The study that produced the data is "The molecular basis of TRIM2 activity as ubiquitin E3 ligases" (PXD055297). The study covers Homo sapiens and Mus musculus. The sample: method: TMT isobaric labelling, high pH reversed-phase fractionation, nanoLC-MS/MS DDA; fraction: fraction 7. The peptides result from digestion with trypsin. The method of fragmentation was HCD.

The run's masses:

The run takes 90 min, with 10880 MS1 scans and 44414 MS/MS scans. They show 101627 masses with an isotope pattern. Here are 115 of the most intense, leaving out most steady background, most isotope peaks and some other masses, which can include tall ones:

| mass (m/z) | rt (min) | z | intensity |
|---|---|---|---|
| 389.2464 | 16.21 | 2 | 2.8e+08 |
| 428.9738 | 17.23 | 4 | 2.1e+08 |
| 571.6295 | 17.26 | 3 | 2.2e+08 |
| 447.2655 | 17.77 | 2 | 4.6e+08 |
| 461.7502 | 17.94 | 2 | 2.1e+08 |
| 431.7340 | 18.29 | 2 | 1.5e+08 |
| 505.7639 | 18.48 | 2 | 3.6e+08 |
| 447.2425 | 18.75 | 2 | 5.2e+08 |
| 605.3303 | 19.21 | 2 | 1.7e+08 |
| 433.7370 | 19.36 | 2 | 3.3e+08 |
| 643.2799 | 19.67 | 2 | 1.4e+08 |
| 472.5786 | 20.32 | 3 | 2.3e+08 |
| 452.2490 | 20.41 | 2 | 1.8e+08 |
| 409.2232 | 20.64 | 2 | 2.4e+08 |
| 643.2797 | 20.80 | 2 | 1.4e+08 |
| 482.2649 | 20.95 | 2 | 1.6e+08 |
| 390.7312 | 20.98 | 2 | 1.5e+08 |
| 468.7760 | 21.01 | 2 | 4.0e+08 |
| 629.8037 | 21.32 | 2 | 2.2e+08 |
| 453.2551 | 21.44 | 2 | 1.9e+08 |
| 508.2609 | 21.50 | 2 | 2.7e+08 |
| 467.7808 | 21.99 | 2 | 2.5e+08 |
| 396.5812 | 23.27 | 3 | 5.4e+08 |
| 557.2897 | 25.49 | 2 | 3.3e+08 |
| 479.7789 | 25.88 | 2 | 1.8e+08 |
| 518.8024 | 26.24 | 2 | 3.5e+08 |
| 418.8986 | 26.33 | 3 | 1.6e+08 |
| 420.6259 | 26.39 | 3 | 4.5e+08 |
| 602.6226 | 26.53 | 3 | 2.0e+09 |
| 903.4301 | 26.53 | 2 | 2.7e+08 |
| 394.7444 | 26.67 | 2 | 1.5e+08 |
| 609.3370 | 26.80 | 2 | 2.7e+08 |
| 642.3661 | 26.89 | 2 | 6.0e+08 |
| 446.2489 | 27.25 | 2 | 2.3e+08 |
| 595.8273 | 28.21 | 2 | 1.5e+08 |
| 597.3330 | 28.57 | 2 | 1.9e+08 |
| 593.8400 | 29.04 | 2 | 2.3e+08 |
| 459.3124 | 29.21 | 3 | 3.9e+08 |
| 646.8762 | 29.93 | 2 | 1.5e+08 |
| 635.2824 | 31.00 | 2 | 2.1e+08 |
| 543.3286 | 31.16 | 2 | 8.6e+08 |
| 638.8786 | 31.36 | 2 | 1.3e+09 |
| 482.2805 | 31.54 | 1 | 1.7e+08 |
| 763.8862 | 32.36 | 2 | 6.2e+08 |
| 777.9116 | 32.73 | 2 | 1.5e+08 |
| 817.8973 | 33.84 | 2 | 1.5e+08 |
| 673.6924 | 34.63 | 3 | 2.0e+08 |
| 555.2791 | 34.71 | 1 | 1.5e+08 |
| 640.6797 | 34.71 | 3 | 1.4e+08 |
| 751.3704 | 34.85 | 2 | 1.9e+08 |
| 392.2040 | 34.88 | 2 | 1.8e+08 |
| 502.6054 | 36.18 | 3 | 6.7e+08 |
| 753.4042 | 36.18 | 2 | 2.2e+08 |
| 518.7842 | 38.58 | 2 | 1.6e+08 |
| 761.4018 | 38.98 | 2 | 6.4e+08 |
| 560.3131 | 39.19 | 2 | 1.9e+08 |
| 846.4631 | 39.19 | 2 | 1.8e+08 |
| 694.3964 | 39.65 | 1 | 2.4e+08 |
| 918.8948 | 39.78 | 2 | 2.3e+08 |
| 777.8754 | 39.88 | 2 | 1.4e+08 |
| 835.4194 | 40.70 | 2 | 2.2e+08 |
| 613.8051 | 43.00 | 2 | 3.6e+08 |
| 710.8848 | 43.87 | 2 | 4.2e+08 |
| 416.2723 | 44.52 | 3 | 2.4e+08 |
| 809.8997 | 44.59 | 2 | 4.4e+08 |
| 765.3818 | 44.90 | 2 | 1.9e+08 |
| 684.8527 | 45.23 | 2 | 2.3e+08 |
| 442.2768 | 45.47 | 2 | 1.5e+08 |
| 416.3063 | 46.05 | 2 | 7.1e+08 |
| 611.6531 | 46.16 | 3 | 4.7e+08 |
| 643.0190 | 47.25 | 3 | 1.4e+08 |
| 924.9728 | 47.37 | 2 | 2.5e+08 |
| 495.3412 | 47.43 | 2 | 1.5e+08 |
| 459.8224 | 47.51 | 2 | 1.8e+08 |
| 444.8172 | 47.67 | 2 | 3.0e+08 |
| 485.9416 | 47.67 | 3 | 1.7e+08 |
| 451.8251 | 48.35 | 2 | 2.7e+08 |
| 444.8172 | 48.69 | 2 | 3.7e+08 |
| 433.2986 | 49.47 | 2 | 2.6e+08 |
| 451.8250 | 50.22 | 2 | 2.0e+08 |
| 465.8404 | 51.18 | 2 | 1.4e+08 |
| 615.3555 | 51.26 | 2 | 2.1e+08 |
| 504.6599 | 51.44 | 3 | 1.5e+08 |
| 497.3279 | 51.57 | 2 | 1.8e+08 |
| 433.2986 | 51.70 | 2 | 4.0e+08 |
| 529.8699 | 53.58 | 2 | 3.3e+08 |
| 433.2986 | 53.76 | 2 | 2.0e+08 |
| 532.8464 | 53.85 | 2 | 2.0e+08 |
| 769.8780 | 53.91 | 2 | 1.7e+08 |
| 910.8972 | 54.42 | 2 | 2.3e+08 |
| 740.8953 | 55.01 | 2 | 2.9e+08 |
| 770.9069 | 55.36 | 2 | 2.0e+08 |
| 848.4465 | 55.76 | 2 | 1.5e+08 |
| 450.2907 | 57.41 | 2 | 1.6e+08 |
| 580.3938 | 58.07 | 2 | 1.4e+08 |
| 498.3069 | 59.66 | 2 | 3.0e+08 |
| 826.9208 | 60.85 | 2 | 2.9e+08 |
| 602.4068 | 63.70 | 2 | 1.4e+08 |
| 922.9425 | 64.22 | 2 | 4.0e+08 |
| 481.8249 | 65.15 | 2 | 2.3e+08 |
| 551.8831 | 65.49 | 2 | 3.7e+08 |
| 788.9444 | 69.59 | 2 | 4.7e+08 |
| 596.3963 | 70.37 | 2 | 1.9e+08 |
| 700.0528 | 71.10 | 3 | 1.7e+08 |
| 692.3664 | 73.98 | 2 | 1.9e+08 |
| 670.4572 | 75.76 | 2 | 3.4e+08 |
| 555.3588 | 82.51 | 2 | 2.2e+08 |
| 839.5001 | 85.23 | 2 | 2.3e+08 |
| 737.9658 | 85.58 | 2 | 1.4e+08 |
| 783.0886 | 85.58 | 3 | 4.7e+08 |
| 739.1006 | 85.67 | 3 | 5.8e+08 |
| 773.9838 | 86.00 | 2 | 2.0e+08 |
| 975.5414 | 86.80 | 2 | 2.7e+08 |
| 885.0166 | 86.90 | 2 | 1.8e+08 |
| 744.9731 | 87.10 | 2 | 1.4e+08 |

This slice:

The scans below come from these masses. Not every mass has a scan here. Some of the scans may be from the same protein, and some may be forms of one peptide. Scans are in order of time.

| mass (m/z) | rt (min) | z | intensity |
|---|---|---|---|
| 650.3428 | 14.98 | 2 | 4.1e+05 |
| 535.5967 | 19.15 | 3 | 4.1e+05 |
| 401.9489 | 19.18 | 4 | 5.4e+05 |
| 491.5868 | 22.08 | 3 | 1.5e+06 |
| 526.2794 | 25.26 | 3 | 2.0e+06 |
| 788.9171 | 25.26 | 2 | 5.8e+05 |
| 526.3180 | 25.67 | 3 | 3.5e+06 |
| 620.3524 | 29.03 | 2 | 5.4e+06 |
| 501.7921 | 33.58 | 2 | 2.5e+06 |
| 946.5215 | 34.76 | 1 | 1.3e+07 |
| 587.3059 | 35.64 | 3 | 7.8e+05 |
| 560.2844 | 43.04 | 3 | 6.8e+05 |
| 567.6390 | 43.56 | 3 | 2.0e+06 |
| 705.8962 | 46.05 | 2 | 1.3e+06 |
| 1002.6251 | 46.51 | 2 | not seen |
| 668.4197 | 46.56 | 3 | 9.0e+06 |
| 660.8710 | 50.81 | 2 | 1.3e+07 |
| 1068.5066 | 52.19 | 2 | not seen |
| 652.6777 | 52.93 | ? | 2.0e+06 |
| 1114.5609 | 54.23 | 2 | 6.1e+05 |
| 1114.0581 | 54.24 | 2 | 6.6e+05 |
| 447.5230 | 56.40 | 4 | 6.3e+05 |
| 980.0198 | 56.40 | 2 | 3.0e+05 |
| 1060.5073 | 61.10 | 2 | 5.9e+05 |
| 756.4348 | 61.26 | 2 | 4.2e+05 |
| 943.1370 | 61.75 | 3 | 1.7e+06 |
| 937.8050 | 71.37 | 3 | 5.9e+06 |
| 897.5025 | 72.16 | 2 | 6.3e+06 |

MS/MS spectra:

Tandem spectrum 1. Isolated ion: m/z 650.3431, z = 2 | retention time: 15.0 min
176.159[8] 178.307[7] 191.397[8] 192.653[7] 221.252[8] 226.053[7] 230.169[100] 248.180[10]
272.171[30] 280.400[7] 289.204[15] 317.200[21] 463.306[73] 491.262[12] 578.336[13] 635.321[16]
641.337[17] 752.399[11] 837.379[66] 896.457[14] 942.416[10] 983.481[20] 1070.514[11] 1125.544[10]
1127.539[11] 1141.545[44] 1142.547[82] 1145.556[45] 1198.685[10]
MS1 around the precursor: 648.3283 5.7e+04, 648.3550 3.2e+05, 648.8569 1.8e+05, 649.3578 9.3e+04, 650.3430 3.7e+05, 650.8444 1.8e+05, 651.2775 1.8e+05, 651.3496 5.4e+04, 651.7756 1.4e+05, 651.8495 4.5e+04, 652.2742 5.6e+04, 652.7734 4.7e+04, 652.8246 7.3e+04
Peptide candidates: {"(+229.16)-SSSGSSDSK(+229.16)": 0.99}
Peak assignments: 230.169 -> intact tag, 289.204 -> a1, 317.200 -> b1, 463.306 -> y2, 491.262 -> b3, 578.336 -> y3, 635.321 -> b5, 641.337 -> p-H2O++, 752.399 -> y5, 837.379 -> b7, 896.457 -> y7, 983.481 -> y8

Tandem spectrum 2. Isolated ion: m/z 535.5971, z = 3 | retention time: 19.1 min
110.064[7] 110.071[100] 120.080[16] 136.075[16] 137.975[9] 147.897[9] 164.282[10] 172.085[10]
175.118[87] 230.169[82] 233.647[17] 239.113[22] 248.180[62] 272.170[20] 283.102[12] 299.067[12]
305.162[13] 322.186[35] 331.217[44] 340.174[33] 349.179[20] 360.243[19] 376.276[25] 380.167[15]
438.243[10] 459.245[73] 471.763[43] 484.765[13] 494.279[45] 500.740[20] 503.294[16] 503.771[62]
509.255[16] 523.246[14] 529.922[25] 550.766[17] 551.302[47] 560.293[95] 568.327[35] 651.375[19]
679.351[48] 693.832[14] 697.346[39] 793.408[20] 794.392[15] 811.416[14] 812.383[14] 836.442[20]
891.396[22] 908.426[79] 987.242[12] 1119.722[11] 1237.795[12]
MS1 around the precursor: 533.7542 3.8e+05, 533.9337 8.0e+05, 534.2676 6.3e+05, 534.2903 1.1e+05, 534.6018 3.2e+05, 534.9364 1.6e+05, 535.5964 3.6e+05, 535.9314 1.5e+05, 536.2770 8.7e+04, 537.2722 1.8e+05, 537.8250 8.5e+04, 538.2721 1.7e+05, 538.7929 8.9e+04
Peptide candidates: {"(+229.16)-TYGQNDHTHFR": 0.99}
Peak assignments: 110.071 -> immonium H, 120.080 -> immonium F, 136.075 -> immonium Y, 175.118 -> y1, 230.169 -> intact tag, 239.113 -> int HT, 305.162 -> y2-NH3, 322.186 -> y2, 331.217 -> b1, 340.174 -> y5-H2O++, 349.179 -> y5++, 459.245 -> y3, 494.279 -> b2, 523.246 -> b7++, 529.922 -> p-NH3+++, 551.302 -> b3, 560.293 -> y4, 679.351 -> b4, 697.346 -> y5, 793.408 -> b5, 812.383 -> y6, 891.396 -> b6-NH3, 908.426 -> b6

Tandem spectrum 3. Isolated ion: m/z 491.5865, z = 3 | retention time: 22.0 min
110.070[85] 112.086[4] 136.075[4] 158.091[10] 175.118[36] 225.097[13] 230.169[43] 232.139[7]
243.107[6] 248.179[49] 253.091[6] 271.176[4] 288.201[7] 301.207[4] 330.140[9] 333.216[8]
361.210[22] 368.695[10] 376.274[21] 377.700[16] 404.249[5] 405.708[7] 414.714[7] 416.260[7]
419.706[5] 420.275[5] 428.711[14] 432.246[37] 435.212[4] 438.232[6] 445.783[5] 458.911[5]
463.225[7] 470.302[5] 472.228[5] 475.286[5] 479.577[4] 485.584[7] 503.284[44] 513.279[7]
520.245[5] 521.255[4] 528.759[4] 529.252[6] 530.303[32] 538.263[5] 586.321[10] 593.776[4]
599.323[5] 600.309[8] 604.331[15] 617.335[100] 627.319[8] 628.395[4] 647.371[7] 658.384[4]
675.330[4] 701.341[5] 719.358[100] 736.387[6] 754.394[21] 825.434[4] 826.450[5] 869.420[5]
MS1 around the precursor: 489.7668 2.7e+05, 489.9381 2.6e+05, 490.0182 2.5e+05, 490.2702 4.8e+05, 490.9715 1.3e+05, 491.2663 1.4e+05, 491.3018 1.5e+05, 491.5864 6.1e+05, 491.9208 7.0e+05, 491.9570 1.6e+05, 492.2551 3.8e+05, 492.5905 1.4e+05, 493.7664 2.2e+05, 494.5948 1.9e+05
Peptide candidates: {"(+229.16)-MAATDHSNQLR": 0.99}
Peak assignments: 110.070 -> immonium H, 112.086 -> immonium R-NH3, 158.091 -> y1-NH3, 175.118 -> y1, 225.097 -> int HS, 230.169 -> intact tag, 243.107 -> int NQ, 253.091 -> int DH, 271.176 -> y2-NH3, 288.201 -> y2, 330.140 -> int SNQ, 333.216 -> a1, 361.210 -> b1, 368.695 -> y6-H2O++, 377.700 -> y6++, 404.249 -> a2, 416.260 -> y3, 419.706 -> b6-H2O++, 428.711 -> b6++, 432.246 -> b2, 435.212 -> y7++, 463.225 -> b7-H2O++, 472.228 -> b7++, 475.286 -> a3, 485.584 -> p-H2O+++, 503.284 -> b3, 513.279 -> y4-NH3, 520.245 -> b8-H2O++, 521.255 -> y9++, 529.252 -> b8++, 530.303 -> y4, 586.321 -> b4-H2O, 599.323 -> y5-H2O, 600.309 -> y5-NH3, 604.331 -> b4, 617.335 -> y5, 701.341 -> b5-H2O, 719.358 -> b5, 736.387 -> y6-H2O, 754.394 -> y6, 869.420 -> y7

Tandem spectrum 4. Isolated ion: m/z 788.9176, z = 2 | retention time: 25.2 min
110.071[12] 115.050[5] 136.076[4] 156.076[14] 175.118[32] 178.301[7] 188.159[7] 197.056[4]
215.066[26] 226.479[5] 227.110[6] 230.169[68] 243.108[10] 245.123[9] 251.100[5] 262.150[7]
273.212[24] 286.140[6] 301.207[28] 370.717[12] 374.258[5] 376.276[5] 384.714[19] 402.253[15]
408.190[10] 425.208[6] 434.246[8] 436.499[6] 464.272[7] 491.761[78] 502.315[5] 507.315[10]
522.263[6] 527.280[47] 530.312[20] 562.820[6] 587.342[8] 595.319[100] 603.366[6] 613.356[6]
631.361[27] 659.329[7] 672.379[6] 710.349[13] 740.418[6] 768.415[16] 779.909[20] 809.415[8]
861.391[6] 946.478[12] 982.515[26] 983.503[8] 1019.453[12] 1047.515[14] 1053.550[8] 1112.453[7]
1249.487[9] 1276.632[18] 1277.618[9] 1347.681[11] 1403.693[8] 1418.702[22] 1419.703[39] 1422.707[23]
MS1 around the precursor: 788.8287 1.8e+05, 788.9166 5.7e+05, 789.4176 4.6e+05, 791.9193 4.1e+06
Peptide candidates: {"(+229.16)-ATQTHVDAVYSR": 0.99}
Peak assignments: 110.071 -> immonium H, 136.076 -> immonium Y, 175.118 -> y1, 230.169 -> intact tag, 245.123 -> y2-NH3, 251.100 -> int YS, 262.150 -> y2, 273.212 -> a1, 286.140 -> int VDA, 301.207 -> b1, 374.258 -> a2, 402.253 -> b2, 408.190 -> y3-NH3, 425.208 -> y3, 434.246 -> b6++, 491.761 -> b7++, 502.315 -> a3, 527.280 -> b8++, 530.312 -> b3, 595.319 -> y5, 603.366 -> a4, 613.356 -> b4-H2O, 631.361 -> b4, 710.349 -> y6, 768.415 -> b5, 779.909 -> p-H2O++, 809.415 -> y7, 946.478 -> y8, 982.515 -> b7, 1047.515 -> y9, 1053.550 -> b8, 1276.632 -> y11

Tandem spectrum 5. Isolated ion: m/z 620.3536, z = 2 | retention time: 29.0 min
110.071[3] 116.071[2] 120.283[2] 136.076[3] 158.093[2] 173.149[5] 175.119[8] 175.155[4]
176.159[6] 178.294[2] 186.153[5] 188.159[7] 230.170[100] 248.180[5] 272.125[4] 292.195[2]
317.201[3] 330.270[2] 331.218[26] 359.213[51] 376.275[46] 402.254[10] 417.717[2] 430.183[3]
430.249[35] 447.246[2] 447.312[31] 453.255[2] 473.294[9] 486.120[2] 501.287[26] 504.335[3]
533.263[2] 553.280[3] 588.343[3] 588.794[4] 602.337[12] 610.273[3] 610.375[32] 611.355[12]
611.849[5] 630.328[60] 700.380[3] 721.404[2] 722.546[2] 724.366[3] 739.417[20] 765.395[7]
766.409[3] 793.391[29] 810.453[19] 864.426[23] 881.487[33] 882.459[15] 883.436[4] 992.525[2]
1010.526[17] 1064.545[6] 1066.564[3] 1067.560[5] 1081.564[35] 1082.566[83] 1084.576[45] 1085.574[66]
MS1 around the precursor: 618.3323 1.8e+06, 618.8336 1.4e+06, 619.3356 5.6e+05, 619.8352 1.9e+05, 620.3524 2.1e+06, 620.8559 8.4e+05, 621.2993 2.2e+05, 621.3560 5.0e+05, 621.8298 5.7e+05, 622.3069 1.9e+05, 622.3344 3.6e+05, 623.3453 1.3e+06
Peptide candidates: {"(+229.16)-EAAEYAK(+229.16)": 0.99}
Peak assignments: 136.076 -> immonium Y, 230.170 -> intact tag, 272.125 -> int AAE, 331.218 -> a1, 359.213 -> b1, 376.275 -> y1, 402.254 -> a2, 430.249 -> b2, 447.312 -> y2, 473.294 -> a3, 501.287 -> b3, 602.337 -> a4, 610.375 -> y3, 630.328 -> b4, 721.404 -> y4-H2O, 739.417 -> y4, 765.395 -> a5, 793.391 -> b5, 810.453 -> y5, 864.426 -> b6, 881.487 -> y6

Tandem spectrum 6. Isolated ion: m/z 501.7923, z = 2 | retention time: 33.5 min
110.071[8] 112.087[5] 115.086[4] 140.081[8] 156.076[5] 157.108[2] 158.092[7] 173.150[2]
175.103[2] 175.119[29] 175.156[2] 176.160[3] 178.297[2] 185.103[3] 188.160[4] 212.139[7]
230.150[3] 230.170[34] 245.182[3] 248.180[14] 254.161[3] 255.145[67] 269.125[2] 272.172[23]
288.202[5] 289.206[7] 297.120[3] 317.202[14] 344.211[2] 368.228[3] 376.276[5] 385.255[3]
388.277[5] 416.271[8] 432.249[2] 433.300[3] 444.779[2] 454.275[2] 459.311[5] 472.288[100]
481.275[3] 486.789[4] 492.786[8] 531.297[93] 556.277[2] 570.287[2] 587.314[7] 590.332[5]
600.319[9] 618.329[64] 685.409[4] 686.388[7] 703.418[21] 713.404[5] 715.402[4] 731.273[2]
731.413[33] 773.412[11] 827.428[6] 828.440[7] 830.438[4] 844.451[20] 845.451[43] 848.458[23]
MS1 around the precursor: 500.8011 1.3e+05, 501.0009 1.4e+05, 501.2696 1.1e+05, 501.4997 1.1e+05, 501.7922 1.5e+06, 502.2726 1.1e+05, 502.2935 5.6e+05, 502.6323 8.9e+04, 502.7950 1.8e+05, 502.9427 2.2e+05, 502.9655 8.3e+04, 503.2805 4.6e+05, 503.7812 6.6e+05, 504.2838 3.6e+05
Peptide candidates: {"(+229.16)-SVDSLPR": 0.99}
Peak assignments: 112.087 -> immonium R-NH3, 157.108 -> y1-H2O, 158.092 -> y1-NH3, 175.119 -> y1, 230.170 -> intact tag, 254.161 -> y2-H2O, 255.145 -> y2-NH3, 272.172 -> y2, 289.206 -> a1, 317.202 -> b1, 368.228 -> y3-NH3, 385.255 -> y3, 388.277 -> a2, 416.271 -> b2, 454.275 -> y4-H2O, 472.288 -> y4, 492.786 -> p-H2O++, 531.297 -> b3, 570.287 -> y5-NH3, 587.314 -> y5, 590.332 -> a4, 600.319 -> b4-H2O, 618.329 -> b4, 686.388 -> y6, 703.418 -> a5, 713.404 -> b5-H2O, 731.413 -> b5

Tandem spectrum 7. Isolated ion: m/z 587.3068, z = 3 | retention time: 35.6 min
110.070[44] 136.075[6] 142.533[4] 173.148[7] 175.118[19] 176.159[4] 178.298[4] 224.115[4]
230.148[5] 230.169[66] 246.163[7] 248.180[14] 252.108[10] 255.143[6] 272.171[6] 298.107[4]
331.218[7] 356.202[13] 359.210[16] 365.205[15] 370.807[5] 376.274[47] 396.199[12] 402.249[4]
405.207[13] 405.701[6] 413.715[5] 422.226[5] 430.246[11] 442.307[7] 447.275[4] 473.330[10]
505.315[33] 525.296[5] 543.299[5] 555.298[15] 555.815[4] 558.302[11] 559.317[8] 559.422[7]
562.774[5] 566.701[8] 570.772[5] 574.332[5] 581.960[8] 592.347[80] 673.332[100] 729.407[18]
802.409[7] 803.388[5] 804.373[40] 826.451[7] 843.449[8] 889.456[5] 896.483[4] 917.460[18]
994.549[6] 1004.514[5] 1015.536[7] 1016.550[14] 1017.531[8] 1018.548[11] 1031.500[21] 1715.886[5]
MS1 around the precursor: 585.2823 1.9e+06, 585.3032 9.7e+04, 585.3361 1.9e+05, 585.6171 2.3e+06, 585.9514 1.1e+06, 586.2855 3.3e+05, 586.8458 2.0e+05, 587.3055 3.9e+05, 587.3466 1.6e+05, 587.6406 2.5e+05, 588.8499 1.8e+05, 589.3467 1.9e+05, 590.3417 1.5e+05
Peptide candidates: {"(+229.16)-EAQDMLNHSEK(+229.16)": 0.99}
Peak assignments: 110.070 -> immonium H, 224.115 -> int NH-CO, 230.169 -> intact tag, 252.108 -> int NH, 331.218 -> a1, 356.202 -> y4-H2O++, 359.210 -> b1, 365.205 -> y4++, 376.274 -> y1, 402.249 -> a2, 413.715 -> y5-NH3++, 422.226 -> y5++, 430.246 -> b2, 505.315 -> y2, 558.302 -> b3, 574.332 -> y3-H2O, 592.347 -> y3, 673.332 -> b4, 729.407 -> y4, 804.373 -> b5, 843.449 -> y5, 889.456 -> a6, 917.460 -> b6, 1031.500 -> b7

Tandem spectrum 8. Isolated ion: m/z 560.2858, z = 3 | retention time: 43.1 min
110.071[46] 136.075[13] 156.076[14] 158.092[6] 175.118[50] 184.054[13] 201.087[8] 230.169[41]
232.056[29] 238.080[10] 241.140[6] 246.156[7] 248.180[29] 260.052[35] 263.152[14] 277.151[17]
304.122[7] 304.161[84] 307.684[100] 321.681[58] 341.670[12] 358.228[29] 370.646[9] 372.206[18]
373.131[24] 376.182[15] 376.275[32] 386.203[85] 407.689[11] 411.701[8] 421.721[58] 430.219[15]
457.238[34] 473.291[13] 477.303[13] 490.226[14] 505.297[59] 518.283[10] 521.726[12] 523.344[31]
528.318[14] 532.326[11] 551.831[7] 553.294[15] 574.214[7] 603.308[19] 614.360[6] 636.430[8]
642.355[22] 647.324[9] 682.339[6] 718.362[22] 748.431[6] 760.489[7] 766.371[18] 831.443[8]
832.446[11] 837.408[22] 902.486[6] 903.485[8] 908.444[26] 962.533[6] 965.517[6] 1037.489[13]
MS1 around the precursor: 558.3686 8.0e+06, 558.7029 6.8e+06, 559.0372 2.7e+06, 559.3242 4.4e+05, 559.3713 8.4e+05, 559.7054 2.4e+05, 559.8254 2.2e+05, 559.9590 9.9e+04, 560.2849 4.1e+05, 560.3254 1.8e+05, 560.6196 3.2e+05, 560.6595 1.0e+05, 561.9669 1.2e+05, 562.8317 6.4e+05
Peptide candidates: {"(+229.16)-QFHEAAYLADER": 0.99}
Peak assignments: 110.071 -> immonium H, 136.075 -> immonium Y, 158.092 -> y1-NH3, 175.118 -> y1, 201.087 -> int EA, 230.169 -> intact tag, 304.161 -> y2, 321.681 -> b3++, 358.228 -> b1, 386.203 -> b4++, 421.721 -> b5++, 457.238 -> b6++, 477.303 -> a2, 490.226 -> y4, 505.297 -> b2, 603.308 -> y5, 614.360 -> a3, 642.355 -> b3, 766.371 -> y6, 837.408 -> y7, 908.444 -> y8, 1037.489 -> y9

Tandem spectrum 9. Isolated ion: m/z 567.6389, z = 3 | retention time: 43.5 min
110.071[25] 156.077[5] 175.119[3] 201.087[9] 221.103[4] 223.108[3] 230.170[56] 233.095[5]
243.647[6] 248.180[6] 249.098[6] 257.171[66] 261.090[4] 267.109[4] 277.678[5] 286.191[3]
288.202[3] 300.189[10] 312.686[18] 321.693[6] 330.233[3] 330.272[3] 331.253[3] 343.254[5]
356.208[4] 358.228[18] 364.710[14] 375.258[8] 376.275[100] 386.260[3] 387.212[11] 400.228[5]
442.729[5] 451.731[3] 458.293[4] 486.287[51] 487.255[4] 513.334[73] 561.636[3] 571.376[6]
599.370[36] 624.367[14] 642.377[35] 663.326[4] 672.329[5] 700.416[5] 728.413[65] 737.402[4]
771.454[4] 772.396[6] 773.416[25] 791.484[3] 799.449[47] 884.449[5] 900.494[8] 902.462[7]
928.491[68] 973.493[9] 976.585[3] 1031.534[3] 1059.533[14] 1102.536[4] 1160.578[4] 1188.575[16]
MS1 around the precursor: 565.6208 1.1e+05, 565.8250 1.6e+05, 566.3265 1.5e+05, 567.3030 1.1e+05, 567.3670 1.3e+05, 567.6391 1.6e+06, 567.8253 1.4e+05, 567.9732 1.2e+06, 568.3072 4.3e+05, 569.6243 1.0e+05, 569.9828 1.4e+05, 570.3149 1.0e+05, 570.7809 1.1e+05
Peptide candidates: {"(+229.16)-QQLEAEMEHK(+229.16)": 0.99}
Peak assignments: 110.071 -> immonium H, 201.087 -> int EA, 230.170 -> intact tag, 233.095 -> int EM-CO, 249.098 -> int EH-H2O, 257.171 -> y2++, 261.090 -> int EM, 267.109 -> int EH, 312.686 -> y3-H2O++, 321.693 -> y3++, 330.233 -> a1, 358.228 -> b1, 376.275 -> y1, 387.212 -> y4++, 442.729 -> y5-H2O++, 451.731 -> y5++, 458.293 -> a2, 486.287 -> b2, 487.255 -> y6++, 513.334 -> y2, 561.636 -> p-H2O+++, 571.376 -> a3, 599.370 -> b3, 624.367 -> y3-H2O, 642.377 -> y3, 663.326 -> b9++, 700.416 -> a4, 728.413 -> b4, 771.454 -> a5, 773.416 -> y4, 799.449 -> b5, 884.449 -> y5-H2O, 900.494 -> a6, 902.462 -> y5, 928.491 -> b6, 973.493 -> y6, 1031.534 -> a7, 1059.533 -> b7, 1102.536 -> y7, 1160.578 -> a8, 1188.575 -> b8

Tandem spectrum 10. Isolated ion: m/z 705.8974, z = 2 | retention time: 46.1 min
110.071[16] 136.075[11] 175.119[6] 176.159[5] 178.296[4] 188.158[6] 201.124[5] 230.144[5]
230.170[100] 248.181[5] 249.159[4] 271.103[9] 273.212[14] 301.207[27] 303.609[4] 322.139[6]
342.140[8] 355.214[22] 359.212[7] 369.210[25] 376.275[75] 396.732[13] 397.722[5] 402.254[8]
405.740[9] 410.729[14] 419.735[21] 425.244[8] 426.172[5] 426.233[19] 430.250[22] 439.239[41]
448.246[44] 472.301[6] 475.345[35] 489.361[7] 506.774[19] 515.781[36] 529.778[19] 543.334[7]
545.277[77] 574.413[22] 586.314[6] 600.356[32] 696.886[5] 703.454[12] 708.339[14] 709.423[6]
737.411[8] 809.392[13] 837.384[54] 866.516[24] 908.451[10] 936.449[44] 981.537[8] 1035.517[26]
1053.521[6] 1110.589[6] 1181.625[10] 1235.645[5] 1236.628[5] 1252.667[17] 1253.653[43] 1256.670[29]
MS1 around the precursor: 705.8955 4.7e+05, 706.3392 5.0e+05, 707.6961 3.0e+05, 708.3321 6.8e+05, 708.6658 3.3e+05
Peptide candidates: {"(+229.16)-AEDYEVVK(+229.16)": 0.99}
Peak assignments: 136.075 -> immonium Y, 230.170 -> intact tag, 273.212 -> a1, 301.207 -> b1, 376.275 -> y1, 402.254 -> a2, 425.244 -> y5-NH3++, 430.250 -> b2, 475.345 -> y2, 545.277 -> b3, 574.413 -> y3, 696.886 -> p-H2O++, 703.454 -> y4, 708.339 -> b4, 809.392 -> a5, 837.384 -> b5, 866.516 -> y5, 908.451 -> a6, 936.449 -> b6, 981.537 -> y6, 1035.517 -> b7, 1110.589 -> y7

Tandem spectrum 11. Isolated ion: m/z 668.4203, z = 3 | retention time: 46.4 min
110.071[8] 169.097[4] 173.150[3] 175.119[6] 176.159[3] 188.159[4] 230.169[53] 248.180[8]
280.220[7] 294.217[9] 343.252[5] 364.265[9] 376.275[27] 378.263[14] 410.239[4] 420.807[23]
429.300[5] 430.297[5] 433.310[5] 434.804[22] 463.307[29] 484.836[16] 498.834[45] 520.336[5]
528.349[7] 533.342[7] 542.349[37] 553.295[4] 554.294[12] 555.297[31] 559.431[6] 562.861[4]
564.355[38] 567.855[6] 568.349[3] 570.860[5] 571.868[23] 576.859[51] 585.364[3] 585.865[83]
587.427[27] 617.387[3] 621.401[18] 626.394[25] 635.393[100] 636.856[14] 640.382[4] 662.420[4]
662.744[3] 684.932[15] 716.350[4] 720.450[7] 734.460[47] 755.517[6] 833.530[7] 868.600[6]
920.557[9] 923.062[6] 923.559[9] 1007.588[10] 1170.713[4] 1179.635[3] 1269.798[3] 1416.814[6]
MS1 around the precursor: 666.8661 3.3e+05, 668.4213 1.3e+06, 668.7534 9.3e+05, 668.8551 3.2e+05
Peptide candidates: {"(+229.16)-K(+229.16)PALQSSVVATSK(+229.16)": 0.99}
Peak assignments: 169.097 -> int PA, 230.169 -> intact tag, 294.217 -> b1++, 376.275 -> y1, 378.263 -> b3++, 410.239 -> int PALQ, 434.804 -> b4++, 463.307 -> y2, 498.834 -> b5++, 533.342 -> b6-H2O++, 542.349 -> b6++, 559.431 -> a1, 564.355 -> y3, 576.859 -> b7-H2O++, 585.865 -> b7++, 587.427 -> b1, 617.387 -> y4-H2O, 626.394 -> b8-H2O++, 635.393 -> y4, 662.420 -> p-H2O+++, 662.744 -> p-NH3+++, 684.932 -> b9++, 720.450 -> b10++, 734.460 -> y5, 755.517 -> b3, 833.530 -> y6, 868.600 -> b4, 920.557 -> y7, 1007.588 -> y8, 1170.713 -> b7, 1269.798 -> b8, 1416.814 -> y12

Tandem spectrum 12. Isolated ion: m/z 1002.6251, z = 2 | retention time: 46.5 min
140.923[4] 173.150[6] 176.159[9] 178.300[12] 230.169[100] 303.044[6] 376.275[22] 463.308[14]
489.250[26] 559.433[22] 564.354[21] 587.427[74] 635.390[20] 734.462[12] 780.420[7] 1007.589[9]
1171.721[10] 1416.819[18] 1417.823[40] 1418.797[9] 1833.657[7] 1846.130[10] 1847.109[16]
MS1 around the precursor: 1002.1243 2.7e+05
Peptide candidates: {"(+229.16)-K(+229.16)PALQSSVVATSK(+229.16) isolated at M+1": 0.98}
Peak assignments: 230.169 -> intact tag, 376.275 -> y1, 463.308 -> y2, 559.433 -> a1, 564.354 -> y3, 587.427 -> b1, 635.390 -> y4, 734.462 -> y5, 1007.589 -> y8, 1416.819 -> y12, 1417.823 -> y12 iso1

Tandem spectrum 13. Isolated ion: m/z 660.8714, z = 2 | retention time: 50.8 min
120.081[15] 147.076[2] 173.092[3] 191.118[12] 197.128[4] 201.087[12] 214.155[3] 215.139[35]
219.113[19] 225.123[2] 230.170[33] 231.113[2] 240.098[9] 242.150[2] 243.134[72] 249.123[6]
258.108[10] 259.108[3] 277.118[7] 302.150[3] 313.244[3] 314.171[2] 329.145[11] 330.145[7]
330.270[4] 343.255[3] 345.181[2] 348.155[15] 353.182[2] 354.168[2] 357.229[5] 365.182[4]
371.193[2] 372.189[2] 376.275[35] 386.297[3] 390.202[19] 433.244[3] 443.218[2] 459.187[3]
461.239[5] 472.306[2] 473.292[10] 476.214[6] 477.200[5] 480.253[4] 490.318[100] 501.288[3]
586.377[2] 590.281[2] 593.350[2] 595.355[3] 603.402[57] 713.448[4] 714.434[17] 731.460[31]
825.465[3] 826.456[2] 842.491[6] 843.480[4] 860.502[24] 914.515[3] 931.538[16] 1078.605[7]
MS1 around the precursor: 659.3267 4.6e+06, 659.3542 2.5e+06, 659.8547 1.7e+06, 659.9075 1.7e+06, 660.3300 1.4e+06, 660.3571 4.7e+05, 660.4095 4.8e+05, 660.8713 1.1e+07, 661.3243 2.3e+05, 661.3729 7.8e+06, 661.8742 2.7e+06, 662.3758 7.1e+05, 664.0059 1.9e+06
Peptide candidates: {"IEFAEQINK(+229.16)": 0.99}
Peak assignments: 120.081 -> immonium F, 173.092 -> int AE-CO, 191.118 -> int FA-CO, 201.087 -> int AE, 214.155 -> int QI-CO, 215.139 -> a2, 219.113 -> int FA, 225.123 -> b2-H2O, 230.170 -> intact tag, 240.098 -> int EQ-H2O, 242.150 -> int QI, 243.134 -> b2, 249.123 -> int EF-CO, 258.108 -> int EQ, 259.108 -> int EF-H2O, 277.118 -> int EF, 329.145 -> int AEQ, 330.145 -> int EFA-H2O, 348.155 -> int EFA, 353.182 -> int EQI-H2O, 371.193 -> int EQI, 372.189 -> b3-H2O, 376.275 -> y1, 390.202 -> b3, 433.244 -> a4, 461.239 -> b4, 472.306 -> y2-H2O, 473.292 -> y2-NH3, 476.214 -> int FAEQ, 477.200 -> int EFAE, 490.318 -> y2, 586.377 -> y3-NH3, 590.281 -> b5, 603.402 -> y3, 713.448 -> y4-H2O, 714.434 -> y4-NH3, 731.460 -> y4, 842.491 -> y5-H2O, 843.480 -> y5-NH3, 860.502 -> y5, 914.515 -> y6-NH3, 931.538 -> y6, 1078.605 -> y7

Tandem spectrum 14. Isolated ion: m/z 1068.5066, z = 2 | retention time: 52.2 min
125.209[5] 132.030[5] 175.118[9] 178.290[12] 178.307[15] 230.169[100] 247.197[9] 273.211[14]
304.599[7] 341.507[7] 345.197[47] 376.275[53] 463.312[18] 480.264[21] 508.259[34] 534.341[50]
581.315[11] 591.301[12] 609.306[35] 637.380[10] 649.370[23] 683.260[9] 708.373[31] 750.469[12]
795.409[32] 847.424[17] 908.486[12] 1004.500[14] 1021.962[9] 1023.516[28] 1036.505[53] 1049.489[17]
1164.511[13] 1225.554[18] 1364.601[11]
Peptide candidates: {"(+229.16)-DYTVSLDSDM(+15.99)DDASK(+229.16)": 0.99}
Peak assignments: 230.169 -> intact tag, 345.197 -> b1, 376.275 -> y1, 463.312 -> y2, 480.264 -> a2, 508.259 -> b2, 534.341 -> y3, 581.315 -> a3, 591.301 -> b3-H2O, 609.306 -> b3, 649.370 -> y4, 708.373 -> b4, 795.409 -> b5, 908.486 -> b6, 1023.516 -> b7, 1036.505 -> p-CH4SO++, 1049.489 -> y8-CH4SO, 1164.511 -> y9-CH4SO

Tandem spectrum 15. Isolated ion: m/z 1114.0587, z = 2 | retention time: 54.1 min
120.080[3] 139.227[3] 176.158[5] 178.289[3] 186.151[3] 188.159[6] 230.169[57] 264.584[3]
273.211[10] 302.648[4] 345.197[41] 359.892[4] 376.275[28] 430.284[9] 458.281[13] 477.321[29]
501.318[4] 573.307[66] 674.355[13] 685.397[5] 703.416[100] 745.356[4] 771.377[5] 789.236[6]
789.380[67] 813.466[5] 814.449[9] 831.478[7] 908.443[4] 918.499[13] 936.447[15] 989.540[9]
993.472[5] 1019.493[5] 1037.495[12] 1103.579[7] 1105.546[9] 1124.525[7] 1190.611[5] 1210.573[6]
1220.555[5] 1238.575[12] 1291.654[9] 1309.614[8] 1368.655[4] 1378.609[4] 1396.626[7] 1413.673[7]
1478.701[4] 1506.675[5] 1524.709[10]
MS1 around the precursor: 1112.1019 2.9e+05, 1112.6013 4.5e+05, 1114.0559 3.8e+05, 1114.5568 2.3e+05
Peptide candidates: {"(+229.16)-DLDTDFTSNASQPETK(+229.16)": 0.99}
Peak assignments: 120.080 -> immonium F, 230.169 -> intact tag, 345.197 -> b1, 376.275 -> y1, 430.284 -> a2, 458.281 -> b2, 477.321 -> y2, 573.307 -> b3, 674.355 -> b4, 685.397 -> y4-H2O, 703.416 -> y4, 771.377 -> b5-H2O, 789.380 -> b5, 813.466 -> y5-H2O, 814.449 -> y5-NH3, 831.478 -> y5, 918.499 -> y6, 936.447 -> b6, 989.540 -> y7, 1019.493 -> b7-H2O, 1037.495 -> b7, 1103.579 -> y8, 1105.546 -> p-NH3++, 1124.525 -> b8, 1190.611 -> y9, 1210.573 -> a9, 1220.555 -> b9-H2O, 1238.575 -> b9, 1291.654 -> y10, 1309.614 -> b10, 1378.609 -> b11-H2O, 1396.626 -> b11, 1506.675 -> b12-H2O, 1524.709 -> b12

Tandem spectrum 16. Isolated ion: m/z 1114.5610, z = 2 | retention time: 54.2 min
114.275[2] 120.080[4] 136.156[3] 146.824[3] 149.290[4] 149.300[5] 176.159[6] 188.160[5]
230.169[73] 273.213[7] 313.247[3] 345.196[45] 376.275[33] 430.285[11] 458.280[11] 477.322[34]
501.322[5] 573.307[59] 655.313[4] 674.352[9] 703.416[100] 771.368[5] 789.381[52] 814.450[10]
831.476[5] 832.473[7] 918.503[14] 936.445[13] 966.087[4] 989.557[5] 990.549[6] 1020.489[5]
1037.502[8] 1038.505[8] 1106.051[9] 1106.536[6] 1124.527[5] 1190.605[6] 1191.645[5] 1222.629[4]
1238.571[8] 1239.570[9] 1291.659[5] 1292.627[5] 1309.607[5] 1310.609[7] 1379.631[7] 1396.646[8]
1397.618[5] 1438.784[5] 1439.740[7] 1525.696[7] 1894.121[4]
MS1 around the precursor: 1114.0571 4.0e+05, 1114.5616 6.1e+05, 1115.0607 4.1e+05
Peptide candidates: {"(+229.16)-DLDTDFTSNASQPETK(+229.16) isolated at M+1": 0.99}
Peak assignments: 120.080 -> immonium F, 230.169 -> intact tag, 345.196 -> b1, 376.275 -> y1, 430.285 -> a2, 458.280 -> b2, 477.322 -> y2, 573.307 -> b3, 674.352 -> b4, 703.416 -> y4, 771.368 -> b5-H2O, 789.381 -> b5, 814.450 -> y5-NH3, 831.476 -> y5, 832.473 -> y5 iso1, 918.503 -> y6, 936.445 -> b6, 1037.502 -> b7, 1038.505 -> b7 iso1, 1124.527 -> b8, 1238.571 -> b9, 1239.570 -> b9 iso1, 1291.659 -> y10, 1309.607 -> b10, 1310.609 -> b10 iso1, 1396.646 -> b11

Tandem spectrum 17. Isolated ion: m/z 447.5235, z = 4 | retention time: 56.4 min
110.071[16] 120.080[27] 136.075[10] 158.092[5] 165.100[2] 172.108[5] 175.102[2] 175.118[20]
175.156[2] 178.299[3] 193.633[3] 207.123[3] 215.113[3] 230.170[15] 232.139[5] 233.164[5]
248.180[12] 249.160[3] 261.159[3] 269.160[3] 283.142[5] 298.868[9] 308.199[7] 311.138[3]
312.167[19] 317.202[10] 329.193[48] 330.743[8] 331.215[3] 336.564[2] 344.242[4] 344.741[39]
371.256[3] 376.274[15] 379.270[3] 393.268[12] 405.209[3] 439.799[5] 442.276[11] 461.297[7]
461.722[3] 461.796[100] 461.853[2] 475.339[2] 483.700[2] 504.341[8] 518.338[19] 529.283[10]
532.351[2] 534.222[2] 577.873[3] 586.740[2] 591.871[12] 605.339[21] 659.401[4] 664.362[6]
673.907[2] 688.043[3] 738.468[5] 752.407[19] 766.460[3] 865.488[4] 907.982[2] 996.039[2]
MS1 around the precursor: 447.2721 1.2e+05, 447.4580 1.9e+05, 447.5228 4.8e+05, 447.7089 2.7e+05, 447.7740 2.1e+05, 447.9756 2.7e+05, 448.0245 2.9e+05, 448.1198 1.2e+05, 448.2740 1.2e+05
Peptide candidates: {"(+229.16)-TK(+229.16)PHLFYIPGR": 0.99}
Peak assignments: 110.071 -> immonium H, 120.080 -> immonium F, 136.075 -> immonium Y, 158.092 -> y1-NH3, 165.100 -> y3++, 175.118 -> y1, 215.113 -> y2-NH3, 230.170 -> intact tag, 232.139 -> y2, 233.164 -> int LF-CO, 261.159 -> int LF, 283.142 -> int FY-CO, 308.199 -> b4+++, 311.138 -> int FY, 312.167 -> y3-NH3, 329.193 -> y3, 331.215 -> b1, 344.741 -> b2++, 393.268 -> b3++, 442.276 -> y4, 461.796 -> b4++, 518.338 -> b5++, 591.871 -> b6++, 605.339 -> y5, 752.407 -> y6, 865.488 -> y7

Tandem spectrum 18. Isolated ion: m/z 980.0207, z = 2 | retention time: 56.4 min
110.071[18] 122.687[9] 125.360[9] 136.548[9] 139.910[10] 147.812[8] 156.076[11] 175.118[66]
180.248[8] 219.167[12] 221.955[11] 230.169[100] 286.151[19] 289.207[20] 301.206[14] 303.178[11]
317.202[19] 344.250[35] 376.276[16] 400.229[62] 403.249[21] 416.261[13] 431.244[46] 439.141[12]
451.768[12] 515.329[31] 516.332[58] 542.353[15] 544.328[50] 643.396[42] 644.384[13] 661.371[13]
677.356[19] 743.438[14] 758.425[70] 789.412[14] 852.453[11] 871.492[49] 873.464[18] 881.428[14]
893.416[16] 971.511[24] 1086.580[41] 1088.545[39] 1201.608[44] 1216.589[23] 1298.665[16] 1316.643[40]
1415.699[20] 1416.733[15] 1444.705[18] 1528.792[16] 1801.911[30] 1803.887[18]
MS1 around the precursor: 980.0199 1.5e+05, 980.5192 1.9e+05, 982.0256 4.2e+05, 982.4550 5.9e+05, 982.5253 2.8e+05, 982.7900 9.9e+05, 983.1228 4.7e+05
Peptide candidates: {"(+229.16)-SNLVDN(+0.98)TNQVEVLQR": 0.65, "(+229.16)-SNLVDNTN(+0.98)QVEVLQR": 0.30}
Peak assignments (top candidate): 175.118 -> y1, 230.169 -> intact tag, 286.151 -> y2-NH3, 289.207 -> a1, 303.178 -> y2, 317.202 -> b1, 403.249 -> a2, 416.261 -> y3, 431.244 -> b2, 515.329 -> y4, 516.332 -> a3, 544.328 -> b3, 643.396 -> b4, 743.438 -> y6, 758.425 -> b5, 871.492 -> y7, 873.464 -> b6, 971.511 -> p-NH3++, 1086.580 -> y9, 1088.545 -> b8, 1201.608 -> y10, 1216.589 -> b9, 1316.643 -> y11, 1415.699 -> y12, 1444.705 -> b11, 1528.792 -> y13

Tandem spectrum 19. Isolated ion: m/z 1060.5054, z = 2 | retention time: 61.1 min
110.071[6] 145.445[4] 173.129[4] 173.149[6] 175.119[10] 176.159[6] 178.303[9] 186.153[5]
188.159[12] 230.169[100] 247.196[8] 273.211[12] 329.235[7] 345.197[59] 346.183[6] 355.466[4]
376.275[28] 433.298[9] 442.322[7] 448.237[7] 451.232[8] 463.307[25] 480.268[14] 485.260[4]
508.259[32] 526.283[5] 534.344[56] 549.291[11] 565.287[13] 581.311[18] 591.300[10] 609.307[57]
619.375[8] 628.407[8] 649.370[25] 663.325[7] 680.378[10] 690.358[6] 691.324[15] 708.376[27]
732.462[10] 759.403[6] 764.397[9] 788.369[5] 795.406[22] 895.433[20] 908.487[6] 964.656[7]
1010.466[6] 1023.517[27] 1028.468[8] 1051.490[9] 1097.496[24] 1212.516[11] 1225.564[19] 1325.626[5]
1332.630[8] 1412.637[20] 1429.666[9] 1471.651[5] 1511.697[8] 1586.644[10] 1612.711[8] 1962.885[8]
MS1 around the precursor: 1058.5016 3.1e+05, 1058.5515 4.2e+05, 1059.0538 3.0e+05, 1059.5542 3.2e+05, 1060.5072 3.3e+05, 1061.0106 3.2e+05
Against scan 14, this peptide measures about 16.00 Da lighter. Recurring here: scan 14's b4, b5, b6, b7, y1, y2, y3 and y4.
Peptide candidates: {"(+229.16)-DYTVSLDSDMDDASK(+229.16)": 0.99}
Peak assignments: 230.169 -> intact tag, 345.197 -> b1, 376.275 -> y1, 463.307 -> y2, 480.268 -> a2, 508.259 -> b2, 534.344 -> y3, 581.311 -> a3, 591.300 -> b3-H2O, 609.307 -> b3, 649.370 -> y4, 680.378 -> a4, 690.358 -> b4-H2O, 708.376 -> b4, 764.397 -> y5, 795.406 -> b5, 895.433 -> y6, 908.487 -> b6, 1010.466 -> y7, 1023.517 -> b7, 1097.496 -> y8, 1212.516 -> y9, 1412.637 -> y11, 1471.651 -> b11, 1511.697 -> y12

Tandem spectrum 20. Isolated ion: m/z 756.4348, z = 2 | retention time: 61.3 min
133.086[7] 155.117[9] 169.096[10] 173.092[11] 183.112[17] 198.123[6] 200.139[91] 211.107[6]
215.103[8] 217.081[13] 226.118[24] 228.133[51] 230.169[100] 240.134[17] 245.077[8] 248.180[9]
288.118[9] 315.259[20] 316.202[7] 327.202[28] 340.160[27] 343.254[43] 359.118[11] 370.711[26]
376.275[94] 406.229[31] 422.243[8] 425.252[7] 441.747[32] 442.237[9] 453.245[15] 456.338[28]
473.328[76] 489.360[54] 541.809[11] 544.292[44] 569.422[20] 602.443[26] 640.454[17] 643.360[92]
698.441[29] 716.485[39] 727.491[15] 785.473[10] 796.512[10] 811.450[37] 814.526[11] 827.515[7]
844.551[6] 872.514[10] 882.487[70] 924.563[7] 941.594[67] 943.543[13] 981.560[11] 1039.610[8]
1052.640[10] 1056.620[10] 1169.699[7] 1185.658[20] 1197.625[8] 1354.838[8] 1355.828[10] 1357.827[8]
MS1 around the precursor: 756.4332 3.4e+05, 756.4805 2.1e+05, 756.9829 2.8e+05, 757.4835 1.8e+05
Peptide candidates: unidentified

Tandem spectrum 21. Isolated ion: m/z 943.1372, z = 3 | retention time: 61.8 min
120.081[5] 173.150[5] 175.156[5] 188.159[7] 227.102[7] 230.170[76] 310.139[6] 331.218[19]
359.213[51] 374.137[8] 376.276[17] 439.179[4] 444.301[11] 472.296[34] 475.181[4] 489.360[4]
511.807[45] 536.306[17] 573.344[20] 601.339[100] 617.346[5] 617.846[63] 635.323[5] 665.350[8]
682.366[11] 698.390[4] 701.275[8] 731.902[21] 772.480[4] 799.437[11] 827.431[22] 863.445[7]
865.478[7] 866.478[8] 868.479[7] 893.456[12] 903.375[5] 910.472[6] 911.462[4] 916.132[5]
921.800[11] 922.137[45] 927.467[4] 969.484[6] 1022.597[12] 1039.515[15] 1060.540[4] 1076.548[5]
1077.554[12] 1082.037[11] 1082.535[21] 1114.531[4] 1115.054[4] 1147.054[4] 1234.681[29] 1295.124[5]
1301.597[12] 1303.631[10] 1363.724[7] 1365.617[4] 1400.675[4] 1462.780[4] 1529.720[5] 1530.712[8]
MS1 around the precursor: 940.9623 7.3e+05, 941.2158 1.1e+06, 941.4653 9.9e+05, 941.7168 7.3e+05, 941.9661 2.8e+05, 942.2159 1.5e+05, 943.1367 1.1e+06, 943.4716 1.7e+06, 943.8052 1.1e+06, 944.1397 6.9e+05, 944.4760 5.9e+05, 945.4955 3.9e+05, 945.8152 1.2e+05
Peptide candidates: {"(+229.16)-ELEPEM(+15.99)EFDVEPDK(+229.16)EC(+57.02)K(+229.16)": 0.99}
Peak assignments: 120.081 -> immonium F, 227.102 -> int EP, 230.170 -> intact tag, 331.218 -> a1, 359.213 -> b1, 374.137 -> int PEM(+15.99), 376.276 -> y1, 444.301 -> a2, 472.296 -> b2, 511.807 -> y4++, 536.306 -> y2, 573.344 -> a3, 601.339 -> b3, 617.846 -> y6++, 665.350 -> y3, 682.366 -> y7++, 698.390 -> b4, 731.902 -> y8++, 799.437 -> a5, 827.431 -> b5, 910.472 -> b6-CH4SO, 921.800 -> p-CH4SO+++, 927.467 -> y11++, 1022.597 -> y4, 1039.515 -> b7-CH4SO, 1082.037 -> b14++, 1082.535 -> b14++ iso1, 1234.681 -> y6, 1363.724 -> y7, 1365.617 -> b9, 1400.675 -> b10-CH4SO, 1462.780 -> y8, 1529.720 -> b11-CH4SO, 1530.712 -> b11-CH4SO iso1

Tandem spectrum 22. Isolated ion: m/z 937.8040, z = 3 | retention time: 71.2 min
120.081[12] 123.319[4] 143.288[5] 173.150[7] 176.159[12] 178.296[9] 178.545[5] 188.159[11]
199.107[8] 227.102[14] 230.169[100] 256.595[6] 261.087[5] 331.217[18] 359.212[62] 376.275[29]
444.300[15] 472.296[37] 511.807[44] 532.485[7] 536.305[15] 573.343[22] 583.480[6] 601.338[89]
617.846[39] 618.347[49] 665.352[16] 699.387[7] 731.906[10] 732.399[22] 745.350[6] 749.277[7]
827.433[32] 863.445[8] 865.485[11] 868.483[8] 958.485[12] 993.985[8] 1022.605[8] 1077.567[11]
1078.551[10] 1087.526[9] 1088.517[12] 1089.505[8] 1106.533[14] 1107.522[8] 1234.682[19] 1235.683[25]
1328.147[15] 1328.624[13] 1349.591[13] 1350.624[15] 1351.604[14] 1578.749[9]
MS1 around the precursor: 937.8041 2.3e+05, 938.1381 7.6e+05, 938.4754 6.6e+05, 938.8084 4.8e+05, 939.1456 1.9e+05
Compared with scan 21, this peptide measures about 16.00 Da lighter. Shared peaks include scan 21's y1, y2, y3, y4, y4++, y6, y6++ and y8++.
Peptide candidates: {"(+229.16)-ELEPEMEFDVEPDK(+229.16)EC(+57.02)K(+229.16)": 0.99}
Peak assignments: 120.081 -> immonium F, 199.107 -> int EP-CO, 227.102 -> int EP, 230.169 -> intact tag, 261.087 -> int EM, 331.217 -> a1, 359.212 -> b1, 376.275 -> y1, 444.300 -> a2, 472.296 -> b2, 511.807 -> y4++, 536.305 -> y2, 573.343 -> a3, 601.338 -> b3, 617.846 -> y6++, 618.347 -> y6++ iso1, 665.352 -> y3, 699.387 -> int EPDK(+229.16), 731.906 -> y8++, 749.277 -> int PEMEFD, 827.433 -> b5, 1022.605 -> y4, 1087.526 -> b7, 1234.682 -> y6, 1235.683 -> y6 iso1

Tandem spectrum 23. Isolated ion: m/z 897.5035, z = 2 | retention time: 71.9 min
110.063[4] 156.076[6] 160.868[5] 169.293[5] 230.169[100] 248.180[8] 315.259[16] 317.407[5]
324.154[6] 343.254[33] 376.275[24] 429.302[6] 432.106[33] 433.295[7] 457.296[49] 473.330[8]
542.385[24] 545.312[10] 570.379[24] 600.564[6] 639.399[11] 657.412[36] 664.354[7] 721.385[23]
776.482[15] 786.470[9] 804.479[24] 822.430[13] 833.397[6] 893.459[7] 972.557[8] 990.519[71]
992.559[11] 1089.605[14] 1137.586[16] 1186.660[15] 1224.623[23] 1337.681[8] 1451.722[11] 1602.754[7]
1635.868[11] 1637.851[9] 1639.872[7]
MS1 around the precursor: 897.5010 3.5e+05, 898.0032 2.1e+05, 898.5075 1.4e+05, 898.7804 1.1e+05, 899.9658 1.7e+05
Peptide candidates: {"(+229.16)-LNISFPATGC(+57.02)QK(+229.16)": 0.99}
Peak assignments: 230.169 -> intact tag, 315.259 -> a1, 343.254 -> b1, 376.275 -> y1, 429.302 -> a2, 457.296 -> b2, 542.385 -> a3, 570.379 -> b3, 639.399 -> b4-H2O, 657.412 -> b4, 664.354 -> y3, 721.385 -> y4, 776.482 -> a5, 786.470 -> b5-H2O, 804.479 -> b5, 822.430 -> y5, 893.459 -> y6, 972.557 -> b7, 990.519 -> y7, 1137.586 -> y8, 1224.623 -> y9

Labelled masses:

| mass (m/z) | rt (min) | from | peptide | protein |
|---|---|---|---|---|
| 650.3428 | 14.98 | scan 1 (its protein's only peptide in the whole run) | (+229.16)-SSSGSSDSK(+229.16) | Slbp (rests on one peptide) |
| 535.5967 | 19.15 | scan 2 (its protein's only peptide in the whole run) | (+229.16)-TYGQNDHTHFR | Slc39a8 (rests on one peptide) |
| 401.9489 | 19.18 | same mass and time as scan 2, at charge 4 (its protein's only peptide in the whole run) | (+229.16)-TYGQNDHTHFR | Slc39a8 (rests on one peptide) |
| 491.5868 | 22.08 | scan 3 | (+229.16)-MAATDHSNQLR | Heatr5b |
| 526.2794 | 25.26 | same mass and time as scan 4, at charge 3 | (+229.16)-ATQTHVDAVYSR | Heatr5b |
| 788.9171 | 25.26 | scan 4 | (+229.16)-ATQTHVDAVYSR | Heatr5b |
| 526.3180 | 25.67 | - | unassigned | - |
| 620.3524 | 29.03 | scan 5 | (+229.16)-EAAEYAK(+229.16) | Rps6 |
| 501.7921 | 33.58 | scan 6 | (+229.16)-SVDSLPR | Camsap2 |
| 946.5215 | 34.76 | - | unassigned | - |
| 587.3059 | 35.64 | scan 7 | (+229.16)-EAQDMLNHSEK(+229.16) | Rock1 |
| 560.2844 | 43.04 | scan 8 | (+229.16)-QFHEAAYLADER | Slc4a2 |
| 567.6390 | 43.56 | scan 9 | (+229.16)-QQLEAEMEHK(+229.16) | Camsap2 |
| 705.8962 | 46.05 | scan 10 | (+229.16)-AEDYEVVK(+229.16) | Rock1 |
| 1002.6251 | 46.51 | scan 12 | (+229.16)-K(+229.16)PALQSSVVATSK(+229.16) isolated at M+1 | Pnn |
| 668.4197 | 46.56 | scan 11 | (+229.16)-K(+229.16)PALQSSVVATSK(+229.16) | Pnn |
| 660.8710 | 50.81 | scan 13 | IEFAEQINK(+229.16) | Pnn |
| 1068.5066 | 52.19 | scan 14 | (+229.16)-DYTVSLDSDM(+15.99)DDASK(+229.16) | Camsap2 |
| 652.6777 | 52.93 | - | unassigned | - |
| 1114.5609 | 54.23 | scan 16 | (+229.16)-DLDTDFTSNASQPETK(+229.16) isolated at M+1 | Cpd |
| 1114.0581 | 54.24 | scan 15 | (+229.16)-DLDTDFTSNASQPETK(+229.16) | Cpd |
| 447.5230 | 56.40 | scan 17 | (+229.16)-TK(+229.16)PHLFYIPGR | Pnn |
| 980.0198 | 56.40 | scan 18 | (+229.16)-SNLVDN(+0.98)TNQVEVLQR (site uncertain) | Ddx19a (or a close relative) |
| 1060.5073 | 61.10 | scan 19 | (+229.16)-DYTVSLDSDMDDASK(+229.16) | Camsap2 |
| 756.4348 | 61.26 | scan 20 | unassigned | - |
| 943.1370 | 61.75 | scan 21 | (+229.16)-ELEPEM(+15.99)EFDVEPDK(+229.16)EC(+57.02)K(+229.16) | Pnn |
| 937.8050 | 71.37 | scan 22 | (+229.16)-ELEPEMEFDVEPDK(+229.16)EC(+57.02)K(+229.16) | Pnn |
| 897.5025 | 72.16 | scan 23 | (+229.16)-LNISFPATGC(+57.02)QK(+229.16) | Rps6 |

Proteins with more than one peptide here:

- Scans 3 and 4: 2 peptides of HEAT repeat-containing protein 5B (Heatr5b, Q8C547). These scans cover residues 343-354 and 1301-1311 of its 2070 residues.
- Scans 5 and 23: 2 peptides of Small ribosomal subunit protein eS6 (Rps6, P62754). These scans cover residues 3-14 and 205-211 of its 249 residues.
- Scans 6, 9, 14 and 19: 3 peptides of Calmodulin-regulated spectrin-associated protein 2 (Camsap2, Q8C1B1). These scans cover residues 616-630, 981-987 and 1170-1179 of its 1461 residues.
- Scans 7 and 10: 2 peptides of Rho-associated protein kinase 1 (Rock1, P70335). These scans cover residues 73-80 and 654-664 of its 1354 residues.
- Scans 11, 12, 13, 17, 21 and 22: 4 peptides of Pinin (Pnn, O35691). These scans cover residues 109-121, 236-246, 271-279 and 423-439 of its 725 residues.